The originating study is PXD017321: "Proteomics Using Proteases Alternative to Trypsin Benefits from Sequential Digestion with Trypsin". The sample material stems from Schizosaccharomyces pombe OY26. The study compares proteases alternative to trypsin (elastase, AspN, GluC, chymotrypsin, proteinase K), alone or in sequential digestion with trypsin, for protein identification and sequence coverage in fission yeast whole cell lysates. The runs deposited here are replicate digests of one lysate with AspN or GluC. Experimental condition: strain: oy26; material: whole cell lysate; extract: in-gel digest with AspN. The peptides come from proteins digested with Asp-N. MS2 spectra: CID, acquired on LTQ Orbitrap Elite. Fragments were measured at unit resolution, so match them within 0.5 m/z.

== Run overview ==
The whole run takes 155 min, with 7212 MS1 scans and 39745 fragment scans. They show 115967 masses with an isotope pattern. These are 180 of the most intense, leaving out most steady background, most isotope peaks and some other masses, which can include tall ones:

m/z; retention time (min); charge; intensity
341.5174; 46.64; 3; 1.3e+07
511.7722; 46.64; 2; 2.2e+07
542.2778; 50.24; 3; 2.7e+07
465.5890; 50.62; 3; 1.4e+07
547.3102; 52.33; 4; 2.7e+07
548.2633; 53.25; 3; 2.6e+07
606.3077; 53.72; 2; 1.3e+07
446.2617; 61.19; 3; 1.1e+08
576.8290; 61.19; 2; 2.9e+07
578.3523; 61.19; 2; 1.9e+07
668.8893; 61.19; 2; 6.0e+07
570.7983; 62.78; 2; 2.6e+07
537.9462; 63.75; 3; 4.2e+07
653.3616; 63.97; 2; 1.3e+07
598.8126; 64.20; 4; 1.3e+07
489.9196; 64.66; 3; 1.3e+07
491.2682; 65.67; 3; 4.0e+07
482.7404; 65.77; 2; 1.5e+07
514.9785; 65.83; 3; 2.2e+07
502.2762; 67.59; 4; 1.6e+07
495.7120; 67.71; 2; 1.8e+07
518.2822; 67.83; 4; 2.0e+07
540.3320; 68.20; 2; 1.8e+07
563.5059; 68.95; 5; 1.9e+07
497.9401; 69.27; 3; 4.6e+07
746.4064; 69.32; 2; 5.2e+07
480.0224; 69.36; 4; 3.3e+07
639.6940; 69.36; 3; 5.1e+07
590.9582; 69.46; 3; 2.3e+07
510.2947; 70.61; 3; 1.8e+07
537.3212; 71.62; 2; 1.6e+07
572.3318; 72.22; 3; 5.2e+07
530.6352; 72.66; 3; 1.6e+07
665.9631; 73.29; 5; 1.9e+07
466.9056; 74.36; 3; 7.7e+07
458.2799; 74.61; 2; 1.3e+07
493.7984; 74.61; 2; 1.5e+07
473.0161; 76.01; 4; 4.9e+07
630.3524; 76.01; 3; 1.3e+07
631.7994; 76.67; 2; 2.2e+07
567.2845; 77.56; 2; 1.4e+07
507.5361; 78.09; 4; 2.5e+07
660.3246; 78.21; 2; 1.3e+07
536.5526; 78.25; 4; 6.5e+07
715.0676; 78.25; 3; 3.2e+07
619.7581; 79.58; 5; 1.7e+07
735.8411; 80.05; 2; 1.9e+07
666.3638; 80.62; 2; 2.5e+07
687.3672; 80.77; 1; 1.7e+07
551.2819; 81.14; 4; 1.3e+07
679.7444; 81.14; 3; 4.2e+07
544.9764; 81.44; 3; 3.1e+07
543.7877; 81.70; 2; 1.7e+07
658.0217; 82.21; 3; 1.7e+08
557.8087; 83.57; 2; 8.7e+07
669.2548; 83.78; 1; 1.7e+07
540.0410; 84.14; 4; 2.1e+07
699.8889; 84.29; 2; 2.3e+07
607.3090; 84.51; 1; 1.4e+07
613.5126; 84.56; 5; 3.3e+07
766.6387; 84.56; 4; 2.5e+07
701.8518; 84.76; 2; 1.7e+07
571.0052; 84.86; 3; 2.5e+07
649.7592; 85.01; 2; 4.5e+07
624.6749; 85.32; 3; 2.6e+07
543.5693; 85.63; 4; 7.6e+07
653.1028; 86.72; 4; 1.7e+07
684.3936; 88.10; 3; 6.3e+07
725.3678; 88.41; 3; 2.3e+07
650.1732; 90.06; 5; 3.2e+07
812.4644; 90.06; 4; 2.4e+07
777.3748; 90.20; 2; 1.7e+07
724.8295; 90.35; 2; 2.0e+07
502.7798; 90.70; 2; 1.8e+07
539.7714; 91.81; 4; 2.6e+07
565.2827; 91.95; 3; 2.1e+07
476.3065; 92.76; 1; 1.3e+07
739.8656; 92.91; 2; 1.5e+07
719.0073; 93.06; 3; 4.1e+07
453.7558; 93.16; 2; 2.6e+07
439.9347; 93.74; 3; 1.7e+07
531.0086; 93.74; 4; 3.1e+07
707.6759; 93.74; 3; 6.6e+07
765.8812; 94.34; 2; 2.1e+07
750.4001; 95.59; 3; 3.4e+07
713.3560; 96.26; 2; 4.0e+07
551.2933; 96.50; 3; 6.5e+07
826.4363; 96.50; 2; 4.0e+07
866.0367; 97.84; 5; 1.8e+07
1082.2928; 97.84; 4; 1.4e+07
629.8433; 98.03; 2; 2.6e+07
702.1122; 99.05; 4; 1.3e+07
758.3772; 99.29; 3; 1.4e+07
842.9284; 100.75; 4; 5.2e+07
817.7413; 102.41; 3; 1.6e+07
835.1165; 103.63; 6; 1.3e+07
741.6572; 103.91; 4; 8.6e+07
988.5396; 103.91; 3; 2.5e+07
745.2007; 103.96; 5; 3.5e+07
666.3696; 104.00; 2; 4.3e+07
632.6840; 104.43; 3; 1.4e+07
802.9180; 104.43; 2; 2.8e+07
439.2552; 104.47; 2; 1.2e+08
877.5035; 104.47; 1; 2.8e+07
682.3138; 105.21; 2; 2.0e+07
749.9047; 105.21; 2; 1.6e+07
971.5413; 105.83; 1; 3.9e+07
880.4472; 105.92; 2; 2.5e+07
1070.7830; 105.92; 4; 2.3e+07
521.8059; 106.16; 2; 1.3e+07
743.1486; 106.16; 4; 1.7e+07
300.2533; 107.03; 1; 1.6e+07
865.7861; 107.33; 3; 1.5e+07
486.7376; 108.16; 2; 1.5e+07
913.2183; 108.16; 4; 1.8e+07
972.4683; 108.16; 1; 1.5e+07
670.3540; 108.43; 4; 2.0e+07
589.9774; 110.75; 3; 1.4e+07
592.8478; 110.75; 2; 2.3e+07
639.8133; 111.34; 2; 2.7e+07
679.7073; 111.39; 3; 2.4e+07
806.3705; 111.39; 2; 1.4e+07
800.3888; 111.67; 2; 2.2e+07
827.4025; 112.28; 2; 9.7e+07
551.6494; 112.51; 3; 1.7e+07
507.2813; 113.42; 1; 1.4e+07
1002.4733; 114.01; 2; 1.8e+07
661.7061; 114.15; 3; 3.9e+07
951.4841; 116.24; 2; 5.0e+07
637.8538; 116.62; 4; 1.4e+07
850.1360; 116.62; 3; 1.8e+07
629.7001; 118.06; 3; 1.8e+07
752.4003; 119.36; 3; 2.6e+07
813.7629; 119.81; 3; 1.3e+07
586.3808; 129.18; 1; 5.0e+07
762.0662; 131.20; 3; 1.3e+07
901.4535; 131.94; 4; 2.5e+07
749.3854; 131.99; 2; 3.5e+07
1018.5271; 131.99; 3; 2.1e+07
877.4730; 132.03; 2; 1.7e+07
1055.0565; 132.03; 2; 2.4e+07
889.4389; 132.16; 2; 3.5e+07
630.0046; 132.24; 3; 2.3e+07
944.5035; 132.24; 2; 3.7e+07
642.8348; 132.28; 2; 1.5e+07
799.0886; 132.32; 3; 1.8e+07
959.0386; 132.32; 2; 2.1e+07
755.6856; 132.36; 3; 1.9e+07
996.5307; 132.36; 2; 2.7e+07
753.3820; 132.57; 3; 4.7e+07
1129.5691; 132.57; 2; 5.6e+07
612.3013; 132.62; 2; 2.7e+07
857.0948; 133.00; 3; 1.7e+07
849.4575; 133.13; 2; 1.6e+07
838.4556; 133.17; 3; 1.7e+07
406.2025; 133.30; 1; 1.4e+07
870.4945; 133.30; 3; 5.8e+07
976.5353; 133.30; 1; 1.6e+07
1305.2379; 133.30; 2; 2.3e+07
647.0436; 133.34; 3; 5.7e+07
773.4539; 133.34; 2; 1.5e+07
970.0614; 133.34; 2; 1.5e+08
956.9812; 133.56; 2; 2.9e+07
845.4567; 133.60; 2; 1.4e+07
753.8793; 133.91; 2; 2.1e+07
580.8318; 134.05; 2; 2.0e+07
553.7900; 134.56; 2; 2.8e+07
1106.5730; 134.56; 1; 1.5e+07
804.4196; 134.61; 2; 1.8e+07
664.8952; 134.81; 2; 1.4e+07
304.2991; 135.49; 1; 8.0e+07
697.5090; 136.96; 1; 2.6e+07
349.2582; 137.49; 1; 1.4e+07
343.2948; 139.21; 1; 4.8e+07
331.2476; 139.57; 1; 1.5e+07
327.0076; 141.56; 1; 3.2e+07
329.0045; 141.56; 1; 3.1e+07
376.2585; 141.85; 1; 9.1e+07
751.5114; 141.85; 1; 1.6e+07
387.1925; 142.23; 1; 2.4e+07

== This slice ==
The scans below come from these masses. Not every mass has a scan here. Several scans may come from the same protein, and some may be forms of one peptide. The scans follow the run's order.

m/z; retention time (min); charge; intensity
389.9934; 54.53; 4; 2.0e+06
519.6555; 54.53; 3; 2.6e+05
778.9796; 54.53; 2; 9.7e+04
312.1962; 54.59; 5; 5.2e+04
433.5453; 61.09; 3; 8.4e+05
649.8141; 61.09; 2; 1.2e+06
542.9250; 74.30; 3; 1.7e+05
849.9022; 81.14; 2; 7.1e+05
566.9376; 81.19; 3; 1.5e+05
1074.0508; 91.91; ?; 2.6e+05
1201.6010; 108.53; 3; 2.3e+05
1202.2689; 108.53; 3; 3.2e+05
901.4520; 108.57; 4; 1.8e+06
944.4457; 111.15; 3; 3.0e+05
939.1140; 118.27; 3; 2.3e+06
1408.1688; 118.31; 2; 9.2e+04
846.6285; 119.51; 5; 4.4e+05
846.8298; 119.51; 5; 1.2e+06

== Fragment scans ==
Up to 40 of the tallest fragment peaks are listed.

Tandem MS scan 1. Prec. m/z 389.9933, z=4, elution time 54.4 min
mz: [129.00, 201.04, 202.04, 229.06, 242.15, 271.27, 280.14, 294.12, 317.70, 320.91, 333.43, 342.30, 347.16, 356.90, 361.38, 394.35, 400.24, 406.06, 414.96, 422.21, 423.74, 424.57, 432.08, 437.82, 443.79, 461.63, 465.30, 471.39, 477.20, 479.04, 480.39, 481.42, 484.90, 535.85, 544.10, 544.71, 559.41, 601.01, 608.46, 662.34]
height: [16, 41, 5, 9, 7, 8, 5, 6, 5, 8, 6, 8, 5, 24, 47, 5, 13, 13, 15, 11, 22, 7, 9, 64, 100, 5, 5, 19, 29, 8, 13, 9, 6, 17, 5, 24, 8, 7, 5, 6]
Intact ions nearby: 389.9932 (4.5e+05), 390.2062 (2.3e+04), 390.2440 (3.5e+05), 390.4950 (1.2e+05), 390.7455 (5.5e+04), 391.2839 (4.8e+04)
Match: DLIKKISSIHKFK (very high, 99%)
From: Saccharopine dehydrogenase [NADP(+), L-glutamate-forming] (lys9, O59711)
Ions assigned:
294.12,y2
422.21,y3
559.41,y4
280.14,y4^2
423.74,y7^2
480.39,y8^2
320.91,y8^3
544.71,y9^2
608.46,y10^2
406.06,y10^3
229.06,b2
342.30,b3
414.96,y7-18^2
437.82,y11-18^3
201.04,a2
400.24,b7^2 or y10-18^3
471.39,y8-18^2 or b12^3

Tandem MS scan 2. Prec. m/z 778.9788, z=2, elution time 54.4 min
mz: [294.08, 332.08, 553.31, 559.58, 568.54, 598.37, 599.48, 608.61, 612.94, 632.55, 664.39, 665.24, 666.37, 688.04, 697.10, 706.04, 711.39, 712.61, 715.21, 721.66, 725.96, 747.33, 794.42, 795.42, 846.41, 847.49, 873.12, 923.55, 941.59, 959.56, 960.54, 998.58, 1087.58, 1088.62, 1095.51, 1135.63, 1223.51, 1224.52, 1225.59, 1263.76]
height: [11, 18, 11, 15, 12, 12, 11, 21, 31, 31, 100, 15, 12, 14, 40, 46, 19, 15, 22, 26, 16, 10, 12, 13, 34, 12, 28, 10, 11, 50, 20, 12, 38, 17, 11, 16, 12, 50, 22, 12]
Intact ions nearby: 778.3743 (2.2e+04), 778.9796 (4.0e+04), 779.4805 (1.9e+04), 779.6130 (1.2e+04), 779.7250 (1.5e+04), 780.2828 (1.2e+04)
Match: DLIKKISSIHKFK (very high, 99%)
From: Saccharopine dehydrogenase [NADP(+), L-glutamate-forming] (lys9, O59711)
Ions assigned:
294.08,y2
846.41,y7
959.56,y8
1087.58,y9
608.61,y10^2
721.66,y12^2
598.37,b5
711.39,b6
998.58,b9
1135.63,b10
1263.76,b11
632.55,b11^2
706.04,b12^2
941.59,y8-18
847.49,y7 M+1
960.54,y8 M+1
1088.62,y9 M+1

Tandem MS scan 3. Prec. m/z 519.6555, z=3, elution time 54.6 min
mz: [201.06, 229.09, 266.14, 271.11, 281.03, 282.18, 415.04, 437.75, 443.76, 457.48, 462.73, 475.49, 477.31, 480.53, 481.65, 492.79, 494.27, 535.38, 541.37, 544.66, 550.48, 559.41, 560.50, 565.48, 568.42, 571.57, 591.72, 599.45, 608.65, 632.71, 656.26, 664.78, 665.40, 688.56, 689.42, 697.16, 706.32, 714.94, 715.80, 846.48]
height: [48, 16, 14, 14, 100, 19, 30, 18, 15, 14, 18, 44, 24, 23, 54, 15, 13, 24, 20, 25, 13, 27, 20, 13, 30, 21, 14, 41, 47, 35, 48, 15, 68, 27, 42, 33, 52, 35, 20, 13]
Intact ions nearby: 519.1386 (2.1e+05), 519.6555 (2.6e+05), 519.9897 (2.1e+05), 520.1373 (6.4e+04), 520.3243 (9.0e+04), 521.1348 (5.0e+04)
Same neutral mass as scan 1, in a different charge state and at about the same time. Shared peaks include scan 1's b2, y4, y8^2, y9^2 and y10^2.
Match: DLIKKISSIHKFK (very high, 99%)
From: Saccharopine dehydrogenase [NADP(+), L-glutamate-forming] (lys9, O59711)
Ions assigned:
559.41,y4
846.48,y7
480.53,y8^2
544.66,y9^2
608.65,y10^2
665.40,y11^2
481.65,y12^3
229.09,b2
568.42,b10^2
632.71,b11^2
706.32,b12^2
541.37,y4-18
697.16,b12-18^2
201.06,a2
443.76,b8^2 or y11^3

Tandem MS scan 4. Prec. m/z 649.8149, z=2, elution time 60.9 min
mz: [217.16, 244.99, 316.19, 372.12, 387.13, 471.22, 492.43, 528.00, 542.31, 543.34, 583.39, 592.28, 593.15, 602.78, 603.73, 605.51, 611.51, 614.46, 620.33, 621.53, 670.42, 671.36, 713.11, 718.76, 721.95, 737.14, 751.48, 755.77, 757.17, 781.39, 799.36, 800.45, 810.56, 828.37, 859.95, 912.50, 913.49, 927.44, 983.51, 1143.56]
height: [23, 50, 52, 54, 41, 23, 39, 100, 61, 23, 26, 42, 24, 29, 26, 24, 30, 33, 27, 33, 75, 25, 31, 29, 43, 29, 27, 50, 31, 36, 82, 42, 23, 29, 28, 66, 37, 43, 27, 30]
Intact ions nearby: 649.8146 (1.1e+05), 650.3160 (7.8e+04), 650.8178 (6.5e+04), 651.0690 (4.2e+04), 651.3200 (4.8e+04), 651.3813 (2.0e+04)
Match: DEAALEKAVSEH (very high, 99%)
From: Saccharopine dehydrogenase [NADP(+), L-glutamate-forming] (lys9, O59711)
Ions assigned:
372.12,y3
471.22,y4
542.31,y5
670.42,y6
799.36,y7
912.50,y8
983.51,y9
492.43,y9^2
528.00,y10^2
592.28,y11^2
244.99,b2
316.19,b3
387.13,b4
828.37,b8
927.44,b9
1143.56,b11
583.39,y11-18^2
217.16,a2
543.34,y5 M+1
671.36,y6 M+1
800.45,y7 M+1
913.49,y8 M+1

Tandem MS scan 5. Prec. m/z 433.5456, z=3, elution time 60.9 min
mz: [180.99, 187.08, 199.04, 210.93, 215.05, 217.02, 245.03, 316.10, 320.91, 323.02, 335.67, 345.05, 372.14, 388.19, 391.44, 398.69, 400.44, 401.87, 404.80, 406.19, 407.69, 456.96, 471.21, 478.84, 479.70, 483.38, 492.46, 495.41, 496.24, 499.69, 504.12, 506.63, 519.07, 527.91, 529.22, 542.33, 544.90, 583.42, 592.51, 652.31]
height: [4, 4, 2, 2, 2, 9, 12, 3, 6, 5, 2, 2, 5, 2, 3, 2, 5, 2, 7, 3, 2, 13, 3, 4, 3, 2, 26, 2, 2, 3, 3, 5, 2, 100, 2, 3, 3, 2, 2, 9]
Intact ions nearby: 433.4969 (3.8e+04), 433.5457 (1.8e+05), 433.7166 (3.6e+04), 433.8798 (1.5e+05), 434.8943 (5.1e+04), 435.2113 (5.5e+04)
The same neutral mass as scan 4, at another charge and at about the same time. The peaks in common include that scan's b2, b3, y3, y4, y5, y9^2 and y10^2.
Match: DEAALEKAVSEH (very high, 99%)
From: Saccharopine dehydrogenase [NADP(+), L-glutamate-forming] (lys9, O59711)
Ions assigned:
372.14,y3
471.21,y4
542.33,y5
456.96,y8^2
492.46,y9^2
527.91,y10^2
245.03,b2
316.10,b3
652.31,y6-18
217.02,a2

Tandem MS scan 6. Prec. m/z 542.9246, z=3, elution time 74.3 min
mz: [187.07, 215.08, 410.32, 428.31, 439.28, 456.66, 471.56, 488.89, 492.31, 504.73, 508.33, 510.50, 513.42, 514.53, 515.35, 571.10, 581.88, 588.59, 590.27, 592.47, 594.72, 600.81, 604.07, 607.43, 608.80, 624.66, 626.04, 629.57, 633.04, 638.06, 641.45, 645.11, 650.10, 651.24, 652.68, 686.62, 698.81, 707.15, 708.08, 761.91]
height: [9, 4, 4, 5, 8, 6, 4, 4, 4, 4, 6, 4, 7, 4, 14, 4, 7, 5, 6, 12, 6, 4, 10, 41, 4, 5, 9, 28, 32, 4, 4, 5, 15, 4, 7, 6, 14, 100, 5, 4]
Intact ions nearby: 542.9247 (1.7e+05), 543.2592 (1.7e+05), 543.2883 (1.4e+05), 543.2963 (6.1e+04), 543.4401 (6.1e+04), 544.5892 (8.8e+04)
Match: DVNDEAALEKAVSEH (high, 95%)
From: Saccharopine dehydrogenase [NADP(+), L-glutamate-forming] (lys9, O59711)
Ions assigned:
492.31,y9^2
592.47,y11^2
650.10,y12^2
707.15,y13^2
215.08,b2
187.07,a2

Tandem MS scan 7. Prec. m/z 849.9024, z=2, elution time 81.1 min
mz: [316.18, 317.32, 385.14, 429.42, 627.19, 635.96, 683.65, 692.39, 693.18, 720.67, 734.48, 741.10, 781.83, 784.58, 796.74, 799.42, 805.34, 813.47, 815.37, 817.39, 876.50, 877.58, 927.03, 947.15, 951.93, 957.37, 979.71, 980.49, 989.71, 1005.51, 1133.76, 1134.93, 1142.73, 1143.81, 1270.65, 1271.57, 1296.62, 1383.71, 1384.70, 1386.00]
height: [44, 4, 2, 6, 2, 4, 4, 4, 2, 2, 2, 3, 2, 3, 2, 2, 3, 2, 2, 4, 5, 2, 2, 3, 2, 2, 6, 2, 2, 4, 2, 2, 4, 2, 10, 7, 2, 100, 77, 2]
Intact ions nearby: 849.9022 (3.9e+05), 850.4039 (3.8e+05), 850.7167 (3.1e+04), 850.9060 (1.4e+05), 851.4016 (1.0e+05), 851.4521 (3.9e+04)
Match: DSTVYQERYQIPEA (very high, 99%)
From: Saccharopine dehydrogenase [NADP(+), L-glutamate-forming] (lys9, O59711)
Ions assigned:
316.18,y3
429.42,y4
876.50,y7
1005.51,y8
1133.76,y9
979.71,b8
1142.73,b9
1270.65,b10
635.96,b10^2
1383.71,b11
692.39,b11^2
805.34,b7-18
877.58,y7 M+1
1143.81,b9 M+1
1271.57,b10 M+1
1384.70,b11 M+1

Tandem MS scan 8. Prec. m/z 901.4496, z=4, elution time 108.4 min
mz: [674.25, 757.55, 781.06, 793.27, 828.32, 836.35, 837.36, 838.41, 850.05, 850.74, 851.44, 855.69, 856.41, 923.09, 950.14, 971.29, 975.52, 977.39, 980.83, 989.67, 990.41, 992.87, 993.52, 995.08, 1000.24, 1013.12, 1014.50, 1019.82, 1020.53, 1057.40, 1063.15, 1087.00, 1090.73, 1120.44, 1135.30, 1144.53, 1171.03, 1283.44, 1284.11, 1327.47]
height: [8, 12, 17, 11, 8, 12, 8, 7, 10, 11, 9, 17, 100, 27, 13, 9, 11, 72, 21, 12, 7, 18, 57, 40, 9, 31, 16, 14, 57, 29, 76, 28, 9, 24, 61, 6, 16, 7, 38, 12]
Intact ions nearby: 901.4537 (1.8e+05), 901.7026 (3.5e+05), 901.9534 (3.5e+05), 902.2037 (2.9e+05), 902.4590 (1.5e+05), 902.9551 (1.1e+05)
Match: DETAQEYLSPEAPALPWKEVTARVIKAESSSEA (high, 90%)
From: Saccharopine dehydrogenase [NADP(+), L-glutamate-forming] (lys9, O59711)
Ions assigned:
1020.53,y10
1135.30,y21^2
1171.03,y22^2
781.06,y22^3
1284.11,y24^2
856.41,y24^3
1327.47,y25^2
923.09,y26^3
977.39,y27^3
1063.15,y29^3
1120.44,y31^3
674.25,b6
950.14,b17^2
975.52,b26^3
1087.00,y20^2 or y30^3

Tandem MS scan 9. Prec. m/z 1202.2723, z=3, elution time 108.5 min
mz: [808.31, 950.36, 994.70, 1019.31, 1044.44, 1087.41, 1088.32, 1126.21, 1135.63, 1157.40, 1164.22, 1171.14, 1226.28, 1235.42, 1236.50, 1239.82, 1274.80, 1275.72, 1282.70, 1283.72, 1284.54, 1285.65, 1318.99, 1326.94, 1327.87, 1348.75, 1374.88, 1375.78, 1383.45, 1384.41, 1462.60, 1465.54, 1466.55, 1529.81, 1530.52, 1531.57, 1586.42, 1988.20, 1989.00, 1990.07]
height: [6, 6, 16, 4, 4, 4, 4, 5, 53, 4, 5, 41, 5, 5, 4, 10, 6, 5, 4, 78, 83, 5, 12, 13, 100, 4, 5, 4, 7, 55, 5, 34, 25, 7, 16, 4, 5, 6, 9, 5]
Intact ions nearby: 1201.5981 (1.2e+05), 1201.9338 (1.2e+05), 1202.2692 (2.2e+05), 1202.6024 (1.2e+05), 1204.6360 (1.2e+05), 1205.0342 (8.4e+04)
Match: DETAQEYLSPEAPALPWKEVTARVIKAESSSEA selected as M+2 (high, 90%)
From: Saccharopine dehydrogenase [NADP(+), L-glutamate-forming] (lys9, O59711)
Ions assigned:
808.31,y8
1348.75,y13
1988.20,y18
994.70,y18^2
1283.72,y24^2
1326.94,y25^2
1465.54,y27^2
1529.81,y28^2
950.36,b8
1462.60,b26^2
1126.21,y21-18^2
1226.28,y23-18^2
1274.80,y24-18^2
1318.99,y25-17^2
1374.88,y26-18^2
1019.31,b9-18

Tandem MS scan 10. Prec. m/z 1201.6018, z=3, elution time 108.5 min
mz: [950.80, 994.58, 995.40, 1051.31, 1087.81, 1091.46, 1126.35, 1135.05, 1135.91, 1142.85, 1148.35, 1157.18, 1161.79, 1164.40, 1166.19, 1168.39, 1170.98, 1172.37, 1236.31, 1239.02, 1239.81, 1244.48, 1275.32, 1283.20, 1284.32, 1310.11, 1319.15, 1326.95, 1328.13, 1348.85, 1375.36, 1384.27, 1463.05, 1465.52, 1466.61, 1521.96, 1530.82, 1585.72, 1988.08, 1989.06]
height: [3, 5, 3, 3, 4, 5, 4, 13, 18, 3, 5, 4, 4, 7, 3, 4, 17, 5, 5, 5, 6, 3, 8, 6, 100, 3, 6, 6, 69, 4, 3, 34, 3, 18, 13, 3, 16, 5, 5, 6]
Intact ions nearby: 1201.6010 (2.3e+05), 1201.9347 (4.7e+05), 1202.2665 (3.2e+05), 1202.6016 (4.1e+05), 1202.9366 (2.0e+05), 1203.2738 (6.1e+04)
Match: DETAQEYLSPEAPALPWKEVTARVIKAESSSEA (high, 90%)
From: Saccharopine dehydrogenase [NADP(+), L-glutamate-forming] (lys9, O59711)
Ions assigned:
1348.85,y13
1988.08,y18
994.58,y18^2
1051.31,y19^2
1135.05,y21^2
1170.98,y22^2
1465.52,y27^2
1161.79,y22-18^2
1989.06,y18 M+1

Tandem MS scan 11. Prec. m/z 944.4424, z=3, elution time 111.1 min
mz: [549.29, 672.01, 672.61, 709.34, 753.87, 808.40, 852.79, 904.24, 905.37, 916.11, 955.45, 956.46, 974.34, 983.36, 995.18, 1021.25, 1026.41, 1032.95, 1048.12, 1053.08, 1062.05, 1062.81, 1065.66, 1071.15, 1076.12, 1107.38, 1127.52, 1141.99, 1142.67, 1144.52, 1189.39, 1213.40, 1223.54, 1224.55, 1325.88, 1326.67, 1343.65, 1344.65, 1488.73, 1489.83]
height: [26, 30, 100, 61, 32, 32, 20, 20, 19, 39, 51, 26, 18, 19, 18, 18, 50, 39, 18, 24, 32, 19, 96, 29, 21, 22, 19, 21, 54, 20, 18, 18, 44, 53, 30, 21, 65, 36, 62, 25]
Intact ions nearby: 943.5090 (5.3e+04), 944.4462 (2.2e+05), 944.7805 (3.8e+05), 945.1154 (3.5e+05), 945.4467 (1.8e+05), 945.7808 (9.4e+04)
Match: DLM(ox)ETAKPYFIYPGYAFVC(cam)YPNR (high, 90%)
From: Saccharopine dehydrogenase [NADP(+), L-glutamate-forming] (lys9, O59711)
Ions assigned:
549.29,y4
709.34,y5
808.40,y6
955.45,y7
1026.41,y8
1343.65,y11
672.61,y11^2
753.87,y12^2
1065.66,b9
1488.73,b12
1062.05,b18^2
1141.99,b19^2
1223.54,b20^2
1053.08,b18-18^2
956.46,y7 M+1
1344.65,y11 M+1
1489.83,b12 M+1

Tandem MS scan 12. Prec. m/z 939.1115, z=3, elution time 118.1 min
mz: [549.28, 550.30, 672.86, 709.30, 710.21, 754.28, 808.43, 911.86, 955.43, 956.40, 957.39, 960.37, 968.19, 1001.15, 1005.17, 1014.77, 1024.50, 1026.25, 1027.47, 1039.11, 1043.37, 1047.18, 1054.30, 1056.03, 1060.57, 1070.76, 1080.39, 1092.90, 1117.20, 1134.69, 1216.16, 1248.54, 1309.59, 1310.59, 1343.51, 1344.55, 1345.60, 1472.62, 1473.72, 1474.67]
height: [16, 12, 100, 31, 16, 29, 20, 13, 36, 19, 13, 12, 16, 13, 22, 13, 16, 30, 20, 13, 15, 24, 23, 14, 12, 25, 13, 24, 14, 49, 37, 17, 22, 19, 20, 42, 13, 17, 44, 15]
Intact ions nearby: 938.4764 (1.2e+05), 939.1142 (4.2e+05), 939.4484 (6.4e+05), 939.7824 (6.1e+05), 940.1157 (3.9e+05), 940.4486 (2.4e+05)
Against scan 11, the neutral mass is about 15.99 Da lighter. Shared peaks include that scan's y4, y5, y6, y7, y8, y11 and y12^2. Shifted by that mass, divided by the ion's charge: scan 11's b12 to 1472.62, b18^2 to 1054.30.
Match: DLMETAKPYFIYPGYAFVC(cam)YPNR (high, 90%)
From: Saccharopine dehydrogenase [NADP(+), L-glutamate-forming] (lys9, O59711)
Ions assigned:
549.28,y4
709.30,y5
808.43,y6
955.43,y7
1026.25,y8
1343.51,y11
754.28,y12^2
1309.59,b11
1472.62,b12
1054.30,b18^2
710.21,y5 M+1
956.40,y7 M+1
1310.59,b11 M+1

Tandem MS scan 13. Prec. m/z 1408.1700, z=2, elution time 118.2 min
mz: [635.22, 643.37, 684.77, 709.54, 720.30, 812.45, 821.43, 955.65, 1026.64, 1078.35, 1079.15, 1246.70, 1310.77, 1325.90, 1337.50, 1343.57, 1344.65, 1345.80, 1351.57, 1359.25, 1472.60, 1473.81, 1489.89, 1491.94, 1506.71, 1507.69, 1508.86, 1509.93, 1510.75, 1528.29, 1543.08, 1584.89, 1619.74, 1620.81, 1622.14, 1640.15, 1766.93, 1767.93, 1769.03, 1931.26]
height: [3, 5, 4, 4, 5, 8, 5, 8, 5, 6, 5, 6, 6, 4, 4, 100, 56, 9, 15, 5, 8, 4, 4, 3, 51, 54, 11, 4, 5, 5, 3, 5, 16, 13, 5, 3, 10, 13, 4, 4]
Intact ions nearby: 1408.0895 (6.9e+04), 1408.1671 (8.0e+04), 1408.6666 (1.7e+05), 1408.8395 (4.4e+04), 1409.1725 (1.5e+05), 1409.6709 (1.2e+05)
Same neutral mass as scan 12, at another charge and at about the same time. Recurring here: that scan's b12, y5, y7, y8 and y11.
Match: DLMETAKPYFIYPGYAFVC(cam)YPNR (high, 90%)
From: Saccharopine dehydrogenase [NADP(+), L-glutamate-forming] (lys9, O59711)
Ions assigned:
709.54,y5
955.65,y7
1026.64,y8
1246.70,y10
1343.57,y11
1506.71,y12
1619.74,y13
1766.93,y14
1078.35,y17^2
1472.60,b12
1489.89,y12-17
643.37,b6-18
1344.65,y11 M+1
1507.69,y12 M+1
1620.81,y13 M+1
1767.93,y14 M+1

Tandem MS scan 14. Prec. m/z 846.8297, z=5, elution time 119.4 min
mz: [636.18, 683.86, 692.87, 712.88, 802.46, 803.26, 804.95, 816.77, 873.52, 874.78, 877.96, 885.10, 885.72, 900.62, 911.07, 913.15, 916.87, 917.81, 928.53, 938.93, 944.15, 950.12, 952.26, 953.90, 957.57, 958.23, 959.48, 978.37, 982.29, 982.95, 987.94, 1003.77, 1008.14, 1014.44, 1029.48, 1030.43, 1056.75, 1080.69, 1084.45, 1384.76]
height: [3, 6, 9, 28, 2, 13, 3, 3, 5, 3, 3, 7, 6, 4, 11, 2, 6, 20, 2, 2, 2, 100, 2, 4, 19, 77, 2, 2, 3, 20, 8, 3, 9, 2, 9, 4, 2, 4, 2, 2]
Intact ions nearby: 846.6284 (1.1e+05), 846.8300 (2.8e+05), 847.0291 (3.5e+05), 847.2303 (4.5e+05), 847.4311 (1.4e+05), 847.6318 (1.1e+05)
Match: DSTVYQERYQIPEAETIIRGTLRYQGFPEFIHC(cam)LV selected as M+1 (low, 55%)
From: Saccharopine dehydrogenase [NADP(+), L-glutamate-forming] (lys9, O59711), if the peptide is right
Ions assigned:
1014.44,y8

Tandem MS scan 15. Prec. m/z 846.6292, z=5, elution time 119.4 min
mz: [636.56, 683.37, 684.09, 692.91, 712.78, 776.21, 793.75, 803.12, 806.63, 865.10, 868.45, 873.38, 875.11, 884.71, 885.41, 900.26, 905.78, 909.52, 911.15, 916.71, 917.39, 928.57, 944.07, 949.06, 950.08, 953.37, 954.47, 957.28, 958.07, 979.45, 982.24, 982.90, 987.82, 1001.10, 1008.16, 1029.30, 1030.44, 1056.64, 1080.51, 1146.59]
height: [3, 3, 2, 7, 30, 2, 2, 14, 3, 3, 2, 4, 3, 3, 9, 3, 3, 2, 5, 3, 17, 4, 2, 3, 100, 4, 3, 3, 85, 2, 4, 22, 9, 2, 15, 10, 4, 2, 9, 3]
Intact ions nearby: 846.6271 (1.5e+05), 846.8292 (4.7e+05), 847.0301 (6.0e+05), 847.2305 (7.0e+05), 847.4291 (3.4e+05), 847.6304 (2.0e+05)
Match: DSTVYQERYQIPEAETIIRGTLRYQGFPEFIHC(cam)LV (low, 60%)
From: Saccharopine dehydrogenase [NADP(+), L-glutamate-forming] (lys9, O59711), if the peptide is right
Ions assigned:
917.39,y7
979.45,b8

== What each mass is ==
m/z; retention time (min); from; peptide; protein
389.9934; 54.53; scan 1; DLIKKISSIHKFK; lys9
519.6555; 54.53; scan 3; DLIKKISSIHKFK; lys9
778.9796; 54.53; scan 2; DLIKKISSIHKFK; lys9
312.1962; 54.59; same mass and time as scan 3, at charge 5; DLIKKISSIHKFK; lys9
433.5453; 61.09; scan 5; DEAALEKAVSEH; lys9
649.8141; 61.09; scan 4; DEAALEKAVSEH; lys9
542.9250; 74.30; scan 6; DVNDEAALEKAVSEH; lys9
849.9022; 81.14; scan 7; DSTVYQERYQIPEA; lys9
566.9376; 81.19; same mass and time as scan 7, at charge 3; DSTVYQERYQIPEA; lys9
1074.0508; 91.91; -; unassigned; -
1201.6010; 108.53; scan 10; DETAQEYLSPEAPALPWKEVTARVIKAESSSEA; lys9
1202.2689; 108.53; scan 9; DETAQEYLSPEAPALPWKEVTARVIKAESSSEA selected as M+2; lys9
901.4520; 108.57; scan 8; DETAQEYLSPEAPALPWKEVTARVIKAESSSEA; lys9
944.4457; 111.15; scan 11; DLM(ox)ETAKPYFIYPGYAFVC(cam)YPNR; lys9
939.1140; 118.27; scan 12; DLMETAKPYFIYPGYAFVC(cam)YPNR; lys9
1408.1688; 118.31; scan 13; DLMETAKPYFIYPGYAFVC(cam)YPNR; lys9
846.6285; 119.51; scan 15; DSTVYQERYQIPEAETIIRGTLRYQGFPEFIHC(cam)LV (uncertain); lys9, if the peptide is right
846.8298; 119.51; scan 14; DSTVYQERYQIPEAETIIRGTLRYQGFPEFIHC(cam)LV selected as M+1 (uncertain); lys9, if the peptide is right

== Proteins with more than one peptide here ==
- Scans 1, 2, 3, 4, 5, 6, 7, 8, 9, 10, 11, 12 and 13: 6 peptides of Saccharopine dehydrogenase [NADP(+), L-glutamate-forming] (lys9, O59711). These scans cover residues 54-68, 201-237 and 264-309 of its 450 residues. Scans 14 and 15 may belong here too.